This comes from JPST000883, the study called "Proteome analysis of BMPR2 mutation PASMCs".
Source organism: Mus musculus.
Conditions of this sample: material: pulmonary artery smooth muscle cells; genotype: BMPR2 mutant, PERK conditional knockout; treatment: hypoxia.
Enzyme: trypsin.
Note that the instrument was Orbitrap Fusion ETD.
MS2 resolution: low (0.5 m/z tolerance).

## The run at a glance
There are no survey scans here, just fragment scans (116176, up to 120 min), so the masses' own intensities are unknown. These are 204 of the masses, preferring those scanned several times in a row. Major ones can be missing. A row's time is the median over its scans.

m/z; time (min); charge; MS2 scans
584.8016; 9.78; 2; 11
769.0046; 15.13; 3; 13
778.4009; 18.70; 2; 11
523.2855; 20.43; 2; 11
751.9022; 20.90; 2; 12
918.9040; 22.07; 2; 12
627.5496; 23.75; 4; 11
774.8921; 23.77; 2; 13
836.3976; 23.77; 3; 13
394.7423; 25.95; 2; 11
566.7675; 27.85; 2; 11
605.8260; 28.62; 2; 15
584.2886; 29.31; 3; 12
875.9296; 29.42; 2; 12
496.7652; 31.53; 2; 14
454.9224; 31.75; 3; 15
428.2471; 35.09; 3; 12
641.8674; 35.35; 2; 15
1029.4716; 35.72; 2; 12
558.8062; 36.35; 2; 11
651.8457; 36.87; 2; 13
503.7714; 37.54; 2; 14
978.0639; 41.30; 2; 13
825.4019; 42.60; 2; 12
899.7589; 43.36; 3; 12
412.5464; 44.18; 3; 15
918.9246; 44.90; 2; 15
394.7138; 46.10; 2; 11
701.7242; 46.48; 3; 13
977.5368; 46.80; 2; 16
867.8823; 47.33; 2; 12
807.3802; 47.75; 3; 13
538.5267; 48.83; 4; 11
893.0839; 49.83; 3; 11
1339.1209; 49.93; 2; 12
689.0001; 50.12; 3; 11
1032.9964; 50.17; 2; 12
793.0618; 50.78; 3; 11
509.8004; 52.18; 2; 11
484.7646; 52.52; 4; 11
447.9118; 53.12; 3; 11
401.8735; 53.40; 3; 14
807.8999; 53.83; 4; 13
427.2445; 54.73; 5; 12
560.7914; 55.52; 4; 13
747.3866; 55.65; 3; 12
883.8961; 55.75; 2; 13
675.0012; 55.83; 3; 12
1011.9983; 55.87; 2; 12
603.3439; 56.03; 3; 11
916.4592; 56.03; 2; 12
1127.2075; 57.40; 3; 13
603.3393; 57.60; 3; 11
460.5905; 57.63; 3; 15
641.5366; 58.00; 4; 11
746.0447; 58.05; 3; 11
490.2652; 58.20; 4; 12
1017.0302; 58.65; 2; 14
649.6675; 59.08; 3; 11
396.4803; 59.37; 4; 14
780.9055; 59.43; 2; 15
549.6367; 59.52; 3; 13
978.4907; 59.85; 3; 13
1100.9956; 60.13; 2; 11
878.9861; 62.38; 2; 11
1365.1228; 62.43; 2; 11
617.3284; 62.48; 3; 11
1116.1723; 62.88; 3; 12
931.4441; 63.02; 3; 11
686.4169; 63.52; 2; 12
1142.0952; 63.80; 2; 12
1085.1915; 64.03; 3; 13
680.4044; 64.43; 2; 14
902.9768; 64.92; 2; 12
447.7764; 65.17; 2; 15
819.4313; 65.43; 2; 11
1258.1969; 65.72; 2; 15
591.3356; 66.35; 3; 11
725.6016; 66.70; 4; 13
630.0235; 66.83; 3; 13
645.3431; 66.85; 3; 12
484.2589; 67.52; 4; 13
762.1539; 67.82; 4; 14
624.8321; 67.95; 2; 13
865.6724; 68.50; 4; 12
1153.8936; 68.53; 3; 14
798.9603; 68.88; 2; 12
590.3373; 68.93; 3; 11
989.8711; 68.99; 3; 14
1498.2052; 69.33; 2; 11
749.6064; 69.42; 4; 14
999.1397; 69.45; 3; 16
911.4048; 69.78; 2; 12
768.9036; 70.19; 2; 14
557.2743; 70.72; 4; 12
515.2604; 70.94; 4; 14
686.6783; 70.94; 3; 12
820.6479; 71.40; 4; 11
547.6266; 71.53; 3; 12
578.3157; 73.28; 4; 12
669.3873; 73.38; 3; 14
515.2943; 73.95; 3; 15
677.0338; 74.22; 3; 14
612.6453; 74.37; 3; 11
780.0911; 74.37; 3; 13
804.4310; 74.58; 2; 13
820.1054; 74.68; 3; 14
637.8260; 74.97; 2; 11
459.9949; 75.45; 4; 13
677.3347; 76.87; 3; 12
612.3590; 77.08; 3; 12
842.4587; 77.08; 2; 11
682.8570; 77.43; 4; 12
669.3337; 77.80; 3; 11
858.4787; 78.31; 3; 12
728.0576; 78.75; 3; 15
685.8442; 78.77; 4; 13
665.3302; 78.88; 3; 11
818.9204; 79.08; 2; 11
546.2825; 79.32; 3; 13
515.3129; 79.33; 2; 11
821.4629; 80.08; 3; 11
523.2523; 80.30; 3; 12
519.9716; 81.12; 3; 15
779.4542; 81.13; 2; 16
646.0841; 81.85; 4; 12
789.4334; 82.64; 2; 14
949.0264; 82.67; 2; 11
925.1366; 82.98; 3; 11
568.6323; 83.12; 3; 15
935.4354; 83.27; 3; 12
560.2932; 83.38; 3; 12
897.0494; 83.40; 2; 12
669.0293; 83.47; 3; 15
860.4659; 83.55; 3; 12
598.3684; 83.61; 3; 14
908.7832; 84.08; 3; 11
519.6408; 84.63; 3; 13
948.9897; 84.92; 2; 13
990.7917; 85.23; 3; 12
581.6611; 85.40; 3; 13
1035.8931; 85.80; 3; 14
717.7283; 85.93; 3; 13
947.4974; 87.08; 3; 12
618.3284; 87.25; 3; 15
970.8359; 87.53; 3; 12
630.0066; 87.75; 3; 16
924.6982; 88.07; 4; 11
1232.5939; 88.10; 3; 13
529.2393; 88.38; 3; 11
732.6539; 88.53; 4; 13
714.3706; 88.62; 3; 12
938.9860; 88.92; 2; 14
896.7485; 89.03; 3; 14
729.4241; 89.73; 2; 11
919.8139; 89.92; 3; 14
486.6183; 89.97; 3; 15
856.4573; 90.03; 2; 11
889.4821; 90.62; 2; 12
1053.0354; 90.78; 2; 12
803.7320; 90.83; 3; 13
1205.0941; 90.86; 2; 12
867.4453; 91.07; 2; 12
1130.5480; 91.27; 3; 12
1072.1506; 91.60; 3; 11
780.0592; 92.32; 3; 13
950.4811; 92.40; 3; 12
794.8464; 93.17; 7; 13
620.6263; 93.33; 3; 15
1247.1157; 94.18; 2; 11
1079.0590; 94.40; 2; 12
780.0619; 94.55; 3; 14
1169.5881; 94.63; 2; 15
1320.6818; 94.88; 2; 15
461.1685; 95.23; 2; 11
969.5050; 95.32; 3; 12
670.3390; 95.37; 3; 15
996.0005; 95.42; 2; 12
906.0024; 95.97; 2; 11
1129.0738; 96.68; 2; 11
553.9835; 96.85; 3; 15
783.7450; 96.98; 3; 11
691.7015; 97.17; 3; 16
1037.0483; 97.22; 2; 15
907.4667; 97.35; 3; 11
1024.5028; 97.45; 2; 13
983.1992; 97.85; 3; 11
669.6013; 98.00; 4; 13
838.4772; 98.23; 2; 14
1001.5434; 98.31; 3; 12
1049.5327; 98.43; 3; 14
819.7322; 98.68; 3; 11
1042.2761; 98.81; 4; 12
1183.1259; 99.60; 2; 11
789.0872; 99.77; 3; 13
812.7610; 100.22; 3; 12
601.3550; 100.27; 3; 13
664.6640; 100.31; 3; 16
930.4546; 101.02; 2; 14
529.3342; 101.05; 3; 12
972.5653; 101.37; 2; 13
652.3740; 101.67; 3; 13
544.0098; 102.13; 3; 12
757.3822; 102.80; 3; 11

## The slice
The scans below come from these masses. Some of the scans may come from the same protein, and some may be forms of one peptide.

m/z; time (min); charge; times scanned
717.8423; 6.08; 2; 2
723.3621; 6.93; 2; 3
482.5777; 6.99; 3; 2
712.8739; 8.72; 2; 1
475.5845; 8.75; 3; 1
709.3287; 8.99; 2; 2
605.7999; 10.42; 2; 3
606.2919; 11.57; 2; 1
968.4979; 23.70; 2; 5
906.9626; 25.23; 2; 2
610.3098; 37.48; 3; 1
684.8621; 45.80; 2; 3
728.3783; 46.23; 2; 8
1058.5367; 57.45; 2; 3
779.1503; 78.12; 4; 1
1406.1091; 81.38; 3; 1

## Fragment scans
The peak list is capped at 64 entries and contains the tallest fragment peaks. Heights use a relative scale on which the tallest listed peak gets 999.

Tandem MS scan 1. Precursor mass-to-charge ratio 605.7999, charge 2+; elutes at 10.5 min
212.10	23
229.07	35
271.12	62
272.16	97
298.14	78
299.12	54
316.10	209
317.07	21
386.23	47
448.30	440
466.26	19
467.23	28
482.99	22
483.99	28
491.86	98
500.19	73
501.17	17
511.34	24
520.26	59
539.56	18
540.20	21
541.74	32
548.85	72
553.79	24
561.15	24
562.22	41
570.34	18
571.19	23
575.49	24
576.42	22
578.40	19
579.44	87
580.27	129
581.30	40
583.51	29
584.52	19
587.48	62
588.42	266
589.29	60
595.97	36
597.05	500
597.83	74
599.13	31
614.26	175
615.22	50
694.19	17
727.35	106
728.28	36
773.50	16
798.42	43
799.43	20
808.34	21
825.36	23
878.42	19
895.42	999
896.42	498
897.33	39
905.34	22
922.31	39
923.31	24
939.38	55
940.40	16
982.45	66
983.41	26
Interpreted peaks: y2 (272.16); y3 (386.23); y4 (500.19); y5 (614.26); y6 (727.35); y7 (798.42); y8 (895.42); y8²⁺ (448.30); y9 (982.45); y9²⁺ (491.86); y10²⁺ (520.26); b3 (229.07); b4 (316.10); b9 (825.36); b10 (939.38); b3-NH3 (212.10); b4-H2O (298.14); b6-NH3 (467.23); b7-NH3 (580.27); b9-NH3 (808.34); b10-NH3 (922.31); p-H2O²⁺ (597.05); y4 M+1 (501.17); b7-NH3 M+1 (581.30); y5 M+1 (615.22); y6 M+1 (728.28); y7 M+1 (799.43); y8 M+1 (896.42); b10-NH3 M+1 (923.31); b10 M+1 (940.40); y9 M+1 (983.41)
Matches:
1) NGGSPALNNNPR (confidence 99%)
Protein: Phospholipid phosphatase 3 (Plpp3, Q99JY8)

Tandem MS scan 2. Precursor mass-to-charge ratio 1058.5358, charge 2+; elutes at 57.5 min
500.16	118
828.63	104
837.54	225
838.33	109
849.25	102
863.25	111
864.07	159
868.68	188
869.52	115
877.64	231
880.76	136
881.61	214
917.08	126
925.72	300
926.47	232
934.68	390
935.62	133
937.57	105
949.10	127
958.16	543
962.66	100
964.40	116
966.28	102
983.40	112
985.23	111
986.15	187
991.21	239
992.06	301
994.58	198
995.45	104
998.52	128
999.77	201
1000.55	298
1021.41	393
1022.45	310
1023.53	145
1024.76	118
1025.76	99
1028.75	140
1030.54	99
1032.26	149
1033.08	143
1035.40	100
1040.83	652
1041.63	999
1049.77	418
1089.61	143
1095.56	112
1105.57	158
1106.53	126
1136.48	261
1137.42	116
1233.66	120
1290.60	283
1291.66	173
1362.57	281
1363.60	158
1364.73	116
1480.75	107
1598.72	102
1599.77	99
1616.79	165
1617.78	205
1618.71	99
Interpreted peaks: y4 (500.16); y8 (1021.41); y9 (1136.48); y11 (1362.57); y14²⁺ (837.54); y16²⁺ (937.57); b10 (1095.56); b14 (1616.79); b16²⁺ (934.68); b9-H2O (962.66); b11-H2O (1233.66); b14-H2O (1598.72); p-H2O²⁺ (1049.77); y8 M+1 (1022.45); y9 M+1 (1137.42); y11 M+1 (1363.60); b14 M+1 (1617.78)
Matches:
1) EILSPVDIIDRNNHHNMV (confidence 99%)
Protein: Phospholipid phosphatase 3 (Plpp3, Q99JY8)

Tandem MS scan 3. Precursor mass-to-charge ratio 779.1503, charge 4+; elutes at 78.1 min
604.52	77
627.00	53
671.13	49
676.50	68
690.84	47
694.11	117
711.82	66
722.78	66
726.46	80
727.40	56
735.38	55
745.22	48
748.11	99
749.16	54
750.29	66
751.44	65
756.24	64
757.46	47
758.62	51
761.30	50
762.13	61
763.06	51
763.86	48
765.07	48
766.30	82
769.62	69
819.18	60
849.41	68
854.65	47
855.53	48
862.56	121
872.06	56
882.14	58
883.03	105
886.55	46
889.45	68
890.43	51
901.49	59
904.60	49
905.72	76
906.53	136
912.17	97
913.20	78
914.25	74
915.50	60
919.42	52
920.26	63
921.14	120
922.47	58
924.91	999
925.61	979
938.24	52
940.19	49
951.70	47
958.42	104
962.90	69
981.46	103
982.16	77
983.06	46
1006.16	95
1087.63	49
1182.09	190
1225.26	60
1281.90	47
Interpreted peaks: y12²⁺ (748.11); y15²⁺ (862.56); y16²⁺ (912.17); y18²⁺ (1006.16); y19²⁺ (1087.63); y25³⁺ (924.91); y27³⁺ (981.46)
Matches:
1) VAGLPLISSTYGMVSAAYTSTKENYPHVR via the M+1 peak (confidence 95%)
Protein: Perilipin-3 (Plin3, Q9DBG5)

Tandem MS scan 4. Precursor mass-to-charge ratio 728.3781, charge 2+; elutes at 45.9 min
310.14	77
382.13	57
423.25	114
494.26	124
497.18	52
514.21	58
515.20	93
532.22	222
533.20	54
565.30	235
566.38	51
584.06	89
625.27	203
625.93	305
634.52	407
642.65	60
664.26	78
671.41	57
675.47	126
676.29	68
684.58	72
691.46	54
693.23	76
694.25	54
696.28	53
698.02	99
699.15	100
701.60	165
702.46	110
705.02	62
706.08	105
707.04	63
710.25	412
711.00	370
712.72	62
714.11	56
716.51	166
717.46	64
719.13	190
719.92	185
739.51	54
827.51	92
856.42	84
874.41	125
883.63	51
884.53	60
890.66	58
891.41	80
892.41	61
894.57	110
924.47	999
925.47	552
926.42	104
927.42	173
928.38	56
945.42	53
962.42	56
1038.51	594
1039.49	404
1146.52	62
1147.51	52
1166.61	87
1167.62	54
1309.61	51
Interpreted peaks: y2 (310.14); y3 (423.25); y4 (494.26); y5 (565.30); y6 (664.26); y7 (827.51); y8 (924.47); y9 (1038.51); y10 (1166.61); y10²⁺ (584.06); y11²⁺ (634.52); b5 (532.22); b8 (891.41); b9 (962.42); b11 (1146.52); b12 (1309.61); y11-H2O²⁺ (625.27); b5-H2O (514.21); b5-NH3 (515.20); b8-NH3 (874.41); b9-NH3 (945.42); p-H2O²⁺ (719.13); b5 M+1 (533.20); y5 M+1 (566.38); y8 M+1 (925.47); y9 M+1 (1039.49); b11 M+1 (1147.51); y10 M+1 (1167.62)
Matches:
1) STTQNPYVAALYK (confidence 99%)
Protein: Phospholipid phosphatase 3 (Plpp3, Q99JY8)

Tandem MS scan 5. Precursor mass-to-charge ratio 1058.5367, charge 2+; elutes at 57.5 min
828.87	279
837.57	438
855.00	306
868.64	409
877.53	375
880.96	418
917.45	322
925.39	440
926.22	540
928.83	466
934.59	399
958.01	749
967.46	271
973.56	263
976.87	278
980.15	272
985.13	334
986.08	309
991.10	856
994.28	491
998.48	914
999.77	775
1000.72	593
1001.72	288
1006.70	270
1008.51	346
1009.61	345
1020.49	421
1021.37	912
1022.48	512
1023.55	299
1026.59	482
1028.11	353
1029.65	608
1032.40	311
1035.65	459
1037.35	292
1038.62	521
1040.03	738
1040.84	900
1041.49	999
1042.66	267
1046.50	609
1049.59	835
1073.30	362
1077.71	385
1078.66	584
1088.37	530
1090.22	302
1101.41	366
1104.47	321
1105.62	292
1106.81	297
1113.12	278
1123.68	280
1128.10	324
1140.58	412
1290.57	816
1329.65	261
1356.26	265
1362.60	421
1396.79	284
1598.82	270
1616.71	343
The same precursor as scan 2 and at about the same time. Shared peaks include scan 2's b14, y8, y11 and y14²⁺.
Interpreted peaks: y8 (1021.37); y11 (1362.60); y14²⁺ (837.57); y15²⁺ (880.96); y17²⁺ (994.28); b14 (1616.71); b14-H2O (1598.82); p-H2O²⁺ (1049.59); y8 M+1 (1022.48)
Matches:
1) EILSPVDIIDRNNHHNMV (confidence 99%)
Protein: Phospholipid phosphatase 3 (Plpp3, Q99JY8)

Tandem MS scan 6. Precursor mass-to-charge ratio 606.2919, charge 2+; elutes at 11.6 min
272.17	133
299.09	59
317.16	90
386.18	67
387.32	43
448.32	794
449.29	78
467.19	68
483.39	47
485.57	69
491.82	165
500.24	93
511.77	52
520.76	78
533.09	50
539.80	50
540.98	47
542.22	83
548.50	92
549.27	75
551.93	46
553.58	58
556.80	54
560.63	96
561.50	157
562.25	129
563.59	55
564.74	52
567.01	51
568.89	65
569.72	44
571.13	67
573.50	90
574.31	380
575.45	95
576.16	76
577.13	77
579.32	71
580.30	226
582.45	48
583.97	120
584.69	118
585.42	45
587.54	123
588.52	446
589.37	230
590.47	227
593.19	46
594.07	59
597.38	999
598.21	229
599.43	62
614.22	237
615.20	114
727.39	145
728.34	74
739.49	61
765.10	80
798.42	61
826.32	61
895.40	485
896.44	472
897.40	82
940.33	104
Compared with scan 1, this peptide measures about 0.98 Da heavier. Recurring here: scan 1's y2, y4, y5, y6, y7, y8, y8²⁺ and y9²⁺.
Interpreted peaks: y2 (272.17); y4 (500.24); y5 (614.22); y6 (727.39); y7 (798.42); y8 (895.40); y8²⁺ (448.32); y9²⁺ (491.82); b4 (317.16); b9 (826.32); b10 (940.33); b4-H2O (299.09); b6-H2O (467.19); b7-H2O (580.30); p-H2O²⁺ (597.38); y5 M+1 (615.20); y6 M+1 (728.34)
Matches:
1) N[+0.9840]GGSPALNNNPR (confidence 98%)
Protein: Phospholipid phosphatase 3 (Plpp3, Q99JY8)

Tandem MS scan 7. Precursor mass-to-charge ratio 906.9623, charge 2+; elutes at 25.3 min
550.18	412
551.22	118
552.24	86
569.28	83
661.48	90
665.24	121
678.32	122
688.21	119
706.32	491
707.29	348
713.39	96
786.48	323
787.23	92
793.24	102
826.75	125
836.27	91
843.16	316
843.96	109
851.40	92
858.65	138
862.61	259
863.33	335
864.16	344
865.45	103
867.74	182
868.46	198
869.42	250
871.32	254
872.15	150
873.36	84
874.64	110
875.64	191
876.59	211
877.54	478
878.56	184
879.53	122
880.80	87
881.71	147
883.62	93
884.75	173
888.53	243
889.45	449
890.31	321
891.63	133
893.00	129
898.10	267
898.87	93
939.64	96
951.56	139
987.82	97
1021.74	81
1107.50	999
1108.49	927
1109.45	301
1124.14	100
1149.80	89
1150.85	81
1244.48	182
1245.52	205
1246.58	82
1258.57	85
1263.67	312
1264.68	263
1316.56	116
Interpreted peaks: y4 (550.18); y5 (665.24); y7 (863.33); y9 (1107.50); y10 (1244.48); y14²⁺ (786.48); y15²⁺ (843.16); b6 (569.28); b7 (706.32); b12 (1263.67); a7 (678.32); p-H2O²⁺ (898.10); b12 M+1 (1264.68)
Matches:
1) KLGAQAHPFVVDC[+57.0215]SQR (confidence 90%)
Protein: Estradiol 17-beta-dehydrogenase 11 (Hsd17b11, Q9EQ06)

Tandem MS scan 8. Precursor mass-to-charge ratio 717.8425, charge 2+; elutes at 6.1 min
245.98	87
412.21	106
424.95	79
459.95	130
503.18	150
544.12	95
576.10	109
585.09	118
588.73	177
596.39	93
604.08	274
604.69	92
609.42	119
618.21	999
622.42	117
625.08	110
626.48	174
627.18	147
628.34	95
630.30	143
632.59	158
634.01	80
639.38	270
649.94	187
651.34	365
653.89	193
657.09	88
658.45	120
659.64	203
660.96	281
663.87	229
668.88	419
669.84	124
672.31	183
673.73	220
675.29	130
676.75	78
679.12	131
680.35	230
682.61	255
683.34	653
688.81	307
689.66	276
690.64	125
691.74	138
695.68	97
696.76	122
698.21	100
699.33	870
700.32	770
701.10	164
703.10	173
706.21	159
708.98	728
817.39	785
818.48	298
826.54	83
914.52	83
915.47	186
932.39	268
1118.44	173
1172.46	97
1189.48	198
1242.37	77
Interpreted peaks: y2 (245.98); y7 (817.39); y10 (1118.44); b5 (618.21); b10 (1189.48); b10-NH3 (1172.46); b11-H2O (1242.37); b4 or y4 (503.18); b8 or y8 (932.39); p-H2O²⁺ (708.98); y7 M+1 (818.48)
Matches:
1) C[+57.0215]RGEDSKVQEAR (confidence 98%)
Protein: Phospholipid phosphatase 3 (Plpp3, Q99JY8)

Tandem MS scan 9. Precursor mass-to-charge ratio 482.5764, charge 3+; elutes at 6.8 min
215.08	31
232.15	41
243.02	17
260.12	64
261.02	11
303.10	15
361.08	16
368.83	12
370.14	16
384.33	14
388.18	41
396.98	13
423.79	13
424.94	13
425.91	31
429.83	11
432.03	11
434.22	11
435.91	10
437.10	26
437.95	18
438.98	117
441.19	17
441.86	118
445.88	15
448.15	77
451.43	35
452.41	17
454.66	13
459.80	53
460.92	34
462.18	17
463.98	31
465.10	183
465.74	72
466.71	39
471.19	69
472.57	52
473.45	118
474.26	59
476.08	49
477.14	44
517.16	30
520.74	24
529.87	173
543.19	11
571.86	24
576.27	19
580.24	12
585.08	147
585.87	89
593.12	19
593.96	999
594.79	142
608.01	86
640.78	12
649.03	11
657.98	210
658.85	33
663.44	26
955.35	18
Interpreted peaks: y8²⁺ (465.10); y9²⁺ (529.87); y10²⁺ (593.96); y11²⁺ (657.98); y11³⁺ (438.98); b2 (260.12); b3 (388.18); b4 (517.16); b10²⁺ (608.01); y2-NH3 (215.08); y10-H2O²⁺ or y10-NH3²⁺ (585.08)
Matches:
1) MKQEPVRSEEGR (confidence 99%)
Protein: Rho-related GTP-binding protein RhoC (Rhoc, Q62159)

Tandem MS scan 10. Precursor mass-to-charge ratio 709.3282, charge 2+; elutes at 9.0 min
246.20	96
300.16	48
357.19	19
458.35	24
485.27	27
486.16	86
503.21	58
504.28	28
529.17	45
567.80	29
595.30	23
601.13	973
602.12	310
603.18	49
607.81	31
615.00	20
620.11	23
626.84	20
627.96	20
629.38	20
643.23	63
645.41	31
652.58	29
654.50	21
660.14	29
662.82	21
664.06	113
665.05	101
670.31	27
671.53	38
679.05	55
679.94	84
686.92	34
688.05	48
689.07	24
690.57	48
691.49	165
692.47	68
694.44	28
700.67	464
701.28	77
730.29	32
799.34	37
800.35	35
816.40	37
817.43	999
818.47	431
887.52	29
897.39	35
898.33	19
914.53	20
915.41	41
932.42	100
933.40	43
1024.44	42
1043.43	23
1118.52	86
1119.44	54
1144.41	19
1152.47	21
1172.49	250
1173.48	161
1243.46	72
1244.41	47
Relative to scan 8, the neutral mass is about 17.03 Da lighter. Shared peaks include scan 8's y2, y7 and y10. Shifted by that mass: that scan's b5 to 601.13, b10 to 1172.49.
Interpreted peaks: y2 (246.20); y4 (503.21); y6 (730.29); y7 (817.43); y8 (932.42); y10 (1118.52); b2 (300.16); b4 (486.16); b5 (601.13); b6 (688.05); b7 (816.40); b9 (1043.43); b10 (1172.49); b11 (1243.46); y4-H2O (485.27); y8-H2O (914.53); b6-H2O (670.31); b8-H2O (897.39); p-H2O²⁺ (700.67); b5 M+1 (602.12); b6 M+1 (689.07); y7 M+1 (818.47); y8 M+1 (933.40); y10 M+1 (1119.44); b10 M+1 (1173.48); b11 M+1 (1244.41)
Matches:
1) C[+39.9949]RGEDSKVQEAR (confidence 75%)
Protein: Phospholipid phosphatase 3 (Plpp3, Q99JY8), if the peptide is right

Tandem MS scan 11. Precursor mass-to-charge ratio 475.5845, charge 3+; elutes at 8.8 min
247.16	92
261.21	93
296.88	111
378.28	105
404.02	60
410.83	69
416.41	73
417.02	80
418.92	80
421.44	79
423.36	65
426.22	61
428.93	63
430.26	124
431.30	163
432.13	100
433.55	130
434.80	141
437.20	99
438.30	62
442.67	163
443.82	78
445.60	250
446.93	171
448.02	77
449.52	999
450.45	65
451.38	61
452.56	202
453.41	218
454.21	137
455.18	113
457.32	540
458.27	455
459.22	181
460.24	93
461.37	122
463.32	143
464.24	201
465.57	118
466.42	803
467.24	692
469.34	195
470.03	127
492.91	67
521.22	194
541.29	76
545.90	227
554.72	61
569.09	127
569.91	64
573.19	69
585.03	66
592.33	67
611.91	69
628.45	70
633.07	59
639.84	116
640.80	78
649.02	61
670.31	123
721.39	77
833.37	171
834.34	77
Interpreted peaks: y5 (541.29); y6 (670.31); y7 (833.37); y8²⁺ (452.56); b4²⁺ (261.21); b5 (592.33); b5²⁺ (296.88); b6²⁺ (378.28); b7²⁺ (442.67); b9²⁺ (554.72); b11²⁺ (639.84); b9-H2O²⁺ (545.90); b4 or y9²⁺ (521.22); y7 M+1 (834.34)
Matches:
1) LRNHAYEHSLGK (confidence 99%)
Protein: Perilipin-3 (Plin3, Q9DBG5)

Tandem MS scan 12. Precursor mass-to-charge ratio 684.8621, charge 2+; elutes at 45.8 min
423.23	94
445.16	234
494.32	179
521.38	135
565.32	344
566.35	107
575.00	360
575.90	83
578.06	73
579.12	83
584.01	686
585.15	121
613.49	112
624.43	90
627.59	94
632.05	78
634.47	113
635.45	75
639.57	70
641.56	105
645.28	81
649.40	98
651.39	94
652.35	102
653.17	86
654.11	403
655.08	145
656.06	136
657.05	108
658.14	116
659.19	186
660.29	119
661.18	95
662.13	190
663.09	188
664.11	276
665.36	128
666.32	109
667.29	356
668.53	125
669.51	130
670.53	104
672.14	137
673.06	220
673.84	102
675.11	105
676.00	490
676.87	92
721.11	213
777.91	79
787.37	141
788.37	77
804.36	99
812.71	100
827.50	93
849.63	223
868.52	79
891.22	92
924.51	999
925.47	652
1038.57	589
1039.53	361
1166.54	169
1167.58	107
Relative to scan 4, the neutral mass is about 87.03 Da lighter. The peaks in common include scan 4's y4, y5, y7, y8, y9, y10, y10²⁺ and y11²⁺. Shifted by that mass: scan 4's b5 to 445.16 (b4 here), b8 to 804.36 (b7 here).
Interpreted peaks: y3 (423.23); y4 (494.32); y5 (565.32); y7 (827.50); y8 (924.51); y9 (1038.57); y10 (1166.54); y10²⁺ (584.01); y11²⁺ (634.47); b4 (445.16); b7 (804.36); b7-NH3 (787.37); p-H2O²⁺ (676.00); y5 M+1 (566.35); b7-NH3 M+1 (788.37); y8 M+1 (925.47); y9 M+1 (1039.53); y10 M+1 (1167.58)
Matches:
1) TTQNPYVAALYK (confidence 99%)
Protein: Phospholipid phosphatase 3 (Plpp3, Q99JY8)

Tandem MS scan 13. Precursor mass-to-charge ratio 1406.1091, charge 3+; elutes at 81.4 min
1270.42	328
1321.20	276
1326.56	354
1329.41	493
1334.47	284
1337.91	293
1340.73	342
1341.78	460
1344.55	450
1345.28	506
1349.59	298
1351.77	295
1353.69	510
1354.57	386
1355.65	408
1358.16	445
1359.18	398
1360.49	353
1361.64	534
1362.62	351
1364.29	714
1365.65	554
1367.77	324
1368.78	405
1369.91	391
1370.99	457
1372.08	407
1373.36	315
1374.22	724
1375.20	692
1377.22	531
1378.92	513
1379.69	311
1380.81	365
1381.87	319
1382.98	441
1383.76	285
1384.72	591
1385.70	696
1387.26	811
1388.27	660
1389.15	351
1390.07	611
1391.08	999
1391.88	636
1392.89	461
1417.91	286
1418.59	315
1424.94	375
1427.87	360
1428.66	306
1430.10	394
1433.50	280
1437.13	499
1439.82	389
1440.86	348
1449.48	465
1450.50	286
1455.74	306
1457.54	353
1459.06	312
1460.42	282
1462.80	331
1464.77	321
Interpreted peaks: no assignments
Matches: not identified

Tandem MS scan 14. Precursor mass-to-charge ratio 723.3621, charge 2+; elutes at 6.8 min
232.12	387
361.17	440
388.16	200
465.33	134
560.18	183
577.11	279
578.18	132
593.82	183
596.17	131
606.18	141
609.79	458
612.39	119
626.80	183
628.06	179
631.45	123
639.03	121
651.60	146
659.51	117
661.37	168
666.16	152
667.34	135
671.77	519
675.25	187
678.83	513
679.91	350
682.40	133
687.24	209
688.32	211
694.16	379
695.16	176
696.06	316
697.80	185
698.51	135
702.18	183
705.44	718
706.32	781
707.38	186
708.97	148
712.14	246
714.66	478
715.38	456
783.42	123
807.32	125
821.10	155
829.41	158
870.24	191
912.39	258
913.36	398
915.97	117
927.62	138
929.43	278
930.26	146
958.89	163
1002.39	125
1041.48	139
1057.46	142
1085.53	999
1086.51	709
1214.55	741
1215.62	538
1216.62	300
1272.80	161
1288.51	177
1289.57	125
The same neutral mass as scan 9, at another charge and at about the same time. Recurring here: scan 9's b3, y8²⁺ and y10²⁺.
Interpreted peaks: y3 (361.17); y5 (577.11); y8 (929.43); y8²⁺ (465.33); y10²⁺ (593.82); b3 (388.16); b9 (1085.53); b10 (1214.55); y5-NH3 (560.18); y8-NH3 (912.39); y9-NH3 (1041.48); b5-H2O (596.17); y2 or a2 (232.12); p-H2O²⁺ (714.66); y5 M+1 (578.18); y8 M+1 (930.26); b9 M+1 (1086.51); b10 M+1 (1215.62)
Matches:
1) MKQEPVRSEEGR (confidence 99%)
Protein: Rho-related GTP-binding protein RhoC (Rhoc, Q62159)

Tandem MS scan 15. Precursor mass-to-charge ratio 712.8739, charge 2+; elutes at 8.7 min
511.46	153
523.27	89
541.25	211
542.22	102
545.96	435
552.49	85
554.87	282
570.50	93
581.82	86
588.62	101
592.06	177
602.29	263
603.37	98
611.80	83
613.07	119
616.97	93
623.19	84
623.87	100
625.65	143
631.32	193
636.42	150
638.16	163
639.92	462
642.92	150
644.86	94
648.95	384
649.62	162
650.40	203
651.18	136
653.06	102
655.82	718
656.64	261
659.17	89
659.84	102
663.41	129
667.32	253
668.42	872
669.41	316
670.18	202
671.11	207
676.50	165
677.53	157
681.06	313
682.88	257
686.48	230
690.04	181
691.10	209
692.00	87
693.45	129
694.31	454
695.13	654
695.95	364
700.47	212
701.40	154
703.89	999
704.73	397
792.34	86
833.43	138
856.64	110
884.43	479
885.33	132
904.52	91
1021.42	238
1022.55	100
Same neutral mass as scan 11, at another charge and at about the same time. The peaks in common include scan 11's b11²⁺, y5 and y7.
Interpreted peaks: y5 (541.25); y7 (833.43); y8 (904.52); b7 (884.43); b8 (1021.42); b11²⁺ (639.92); p-H2O²⁺ (703.89); y5 M+1 (542.22); b7 M+1 (885.33); b8 M+1 (1022.55)
Matches:
1) LRNHAYEHSLGK (confidence 99%)
Protein: Perilipin-3 (Plin3, Q9DBG5)

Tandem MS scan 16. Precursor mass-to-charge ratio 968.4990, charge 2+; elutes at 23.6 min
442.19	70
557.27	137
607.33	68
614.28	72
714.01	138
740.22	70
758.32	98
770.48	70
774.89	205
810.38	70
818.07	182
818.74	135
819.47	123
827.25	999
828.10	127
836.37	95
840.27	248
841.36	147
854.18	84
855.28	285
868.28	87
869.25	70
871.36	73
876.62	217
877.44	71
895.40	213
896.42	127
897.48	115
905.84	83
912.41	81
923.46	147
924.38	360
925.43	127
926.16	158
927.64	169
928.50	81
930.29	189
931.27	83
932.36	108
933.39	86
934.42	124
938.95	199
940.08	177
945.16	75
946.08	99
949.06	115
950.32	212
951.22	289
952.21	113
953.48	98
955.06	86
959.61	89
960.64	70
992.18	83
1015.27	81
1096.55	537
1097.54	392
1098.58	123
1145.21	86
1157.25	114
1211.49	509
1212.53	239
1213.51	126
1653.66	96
Interpreted peaks: y5 (614.28); y8 (895.40); y11 (1096.55); y12 (1211.49); y14²⁺ (714.01); y16²⁺ (827.25); y17²⁺ (876.62); b8 (840.27); p-H2O²⁺ (959.61); b8 M+1 (841.36); y8 M+1 (896.42); y11 M+1 (1097.54); y12 M+1 (1212.53)
Matches:
1) AIVPESKN[+0.9840]GGSPALNNNPR (confidence 80%)
Protein: Phospholipid phosphatase 3 (Plpp3, Q99JY8), if the peptide is right

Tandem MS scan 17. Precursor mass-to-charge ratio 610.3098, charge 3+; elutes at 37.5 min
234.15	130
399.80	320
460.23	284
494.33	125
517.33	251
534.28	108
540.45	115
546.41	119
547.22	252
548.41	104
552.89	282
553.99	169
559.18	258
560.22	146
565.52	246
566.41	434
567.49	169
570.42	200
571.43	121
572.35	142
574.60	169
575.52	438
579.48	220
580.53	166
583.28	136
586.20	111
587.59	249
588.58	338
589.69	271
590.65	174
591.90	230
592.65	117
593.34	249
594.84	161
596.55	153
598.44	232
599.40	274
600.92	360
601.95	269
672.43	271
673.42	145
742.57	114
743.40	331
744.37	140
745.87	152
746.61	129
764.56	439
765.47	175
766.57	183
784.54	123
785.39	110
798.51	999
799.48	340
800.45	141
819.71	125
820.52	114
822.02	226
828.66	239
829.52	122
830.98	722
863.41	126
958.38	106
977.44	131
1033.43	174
Interpreted peaks: y2 (234.15); y4 (460.23); y5 (559.18); y6 (672.43); y7 (743.40); y10²⁺ (575.52); y13²⁺ (764.56); y14²⁺ (828.66); b7 (958.38); b9²⁺ (579.48); b13²⁺ (798.51); y10-H2O²⁺ (566.41); b4-H2O (534.28); y6 M+1 (673.42); y7 M+1 (744.37)
Matches:
1) [+42.0106]-MQSYKYDKAIVPESK (confidence 99%)
Protein: Phospholipid phosphatase 3 (Plpp3, Q99JY8)

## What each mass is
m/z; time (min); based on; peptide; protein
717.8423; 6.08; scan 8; C[+57.0215]RGEDSKVQEAR; Plpp3
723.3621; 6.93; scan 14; MKQEPVRSEEGR; Rhoc
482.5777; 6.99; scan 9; MKQEPVRSEEGR; Rhoc
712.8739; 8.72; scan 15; LRNHAYEHSLGK; Plin3
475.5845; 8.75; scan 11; LRNHAYEHSLGK; Plin3
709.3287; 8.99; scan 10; C[+39.9949]RGEDSKVQEAR (uncertain); Plpp3, if the peptide is right
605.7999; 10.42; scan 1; NGGSPALNNNPR; Plpp3
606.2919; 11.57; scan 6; N[+0.9840]GGSPALNNNPR; Plpp3
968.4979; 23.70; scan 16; AIVPESKN[+0.9840]GGSPALNNNPR (uncertain); Plpp3, if the peptide is right
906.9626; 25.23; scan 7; KLGAQAHPFVVDC[+57.0215]SQR; Hsd17b11
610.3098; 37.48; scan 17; [+42.0106]-MQSYKYDKAIVPESK; Plpp3
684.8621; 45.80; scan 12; TTQNPYVAALYK; Plpp3
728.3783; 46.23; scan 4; STTQNPYVAALYK; Plpp3
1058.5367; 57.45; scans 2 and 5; EILSPVDIIDRNNHHNMV; Plpp3
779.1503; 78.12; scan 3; VAGLPLISSTYGMVSAAYTSTKENYPHVR via the M+1 peak; Plin3
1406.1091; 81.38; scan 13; not assigned; -

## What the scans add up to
- Scans 1, 2, 4, 5, 6, 8, 12 and 17: 6 peptides of Phospholipid phosphatase 3 (Plpp3, Q99JY8). These scans cover residues 1-27, 117-129, 182-193 and 295-312 of its 312 residues. Scans 10 and 16 may belong here too.
- Scans 3, 11 and 15: 2 peptides of Perilipin-3 (Plin3, Q9DBG5). These scans cover residues 29-57 and 250-261 of its 437 residues.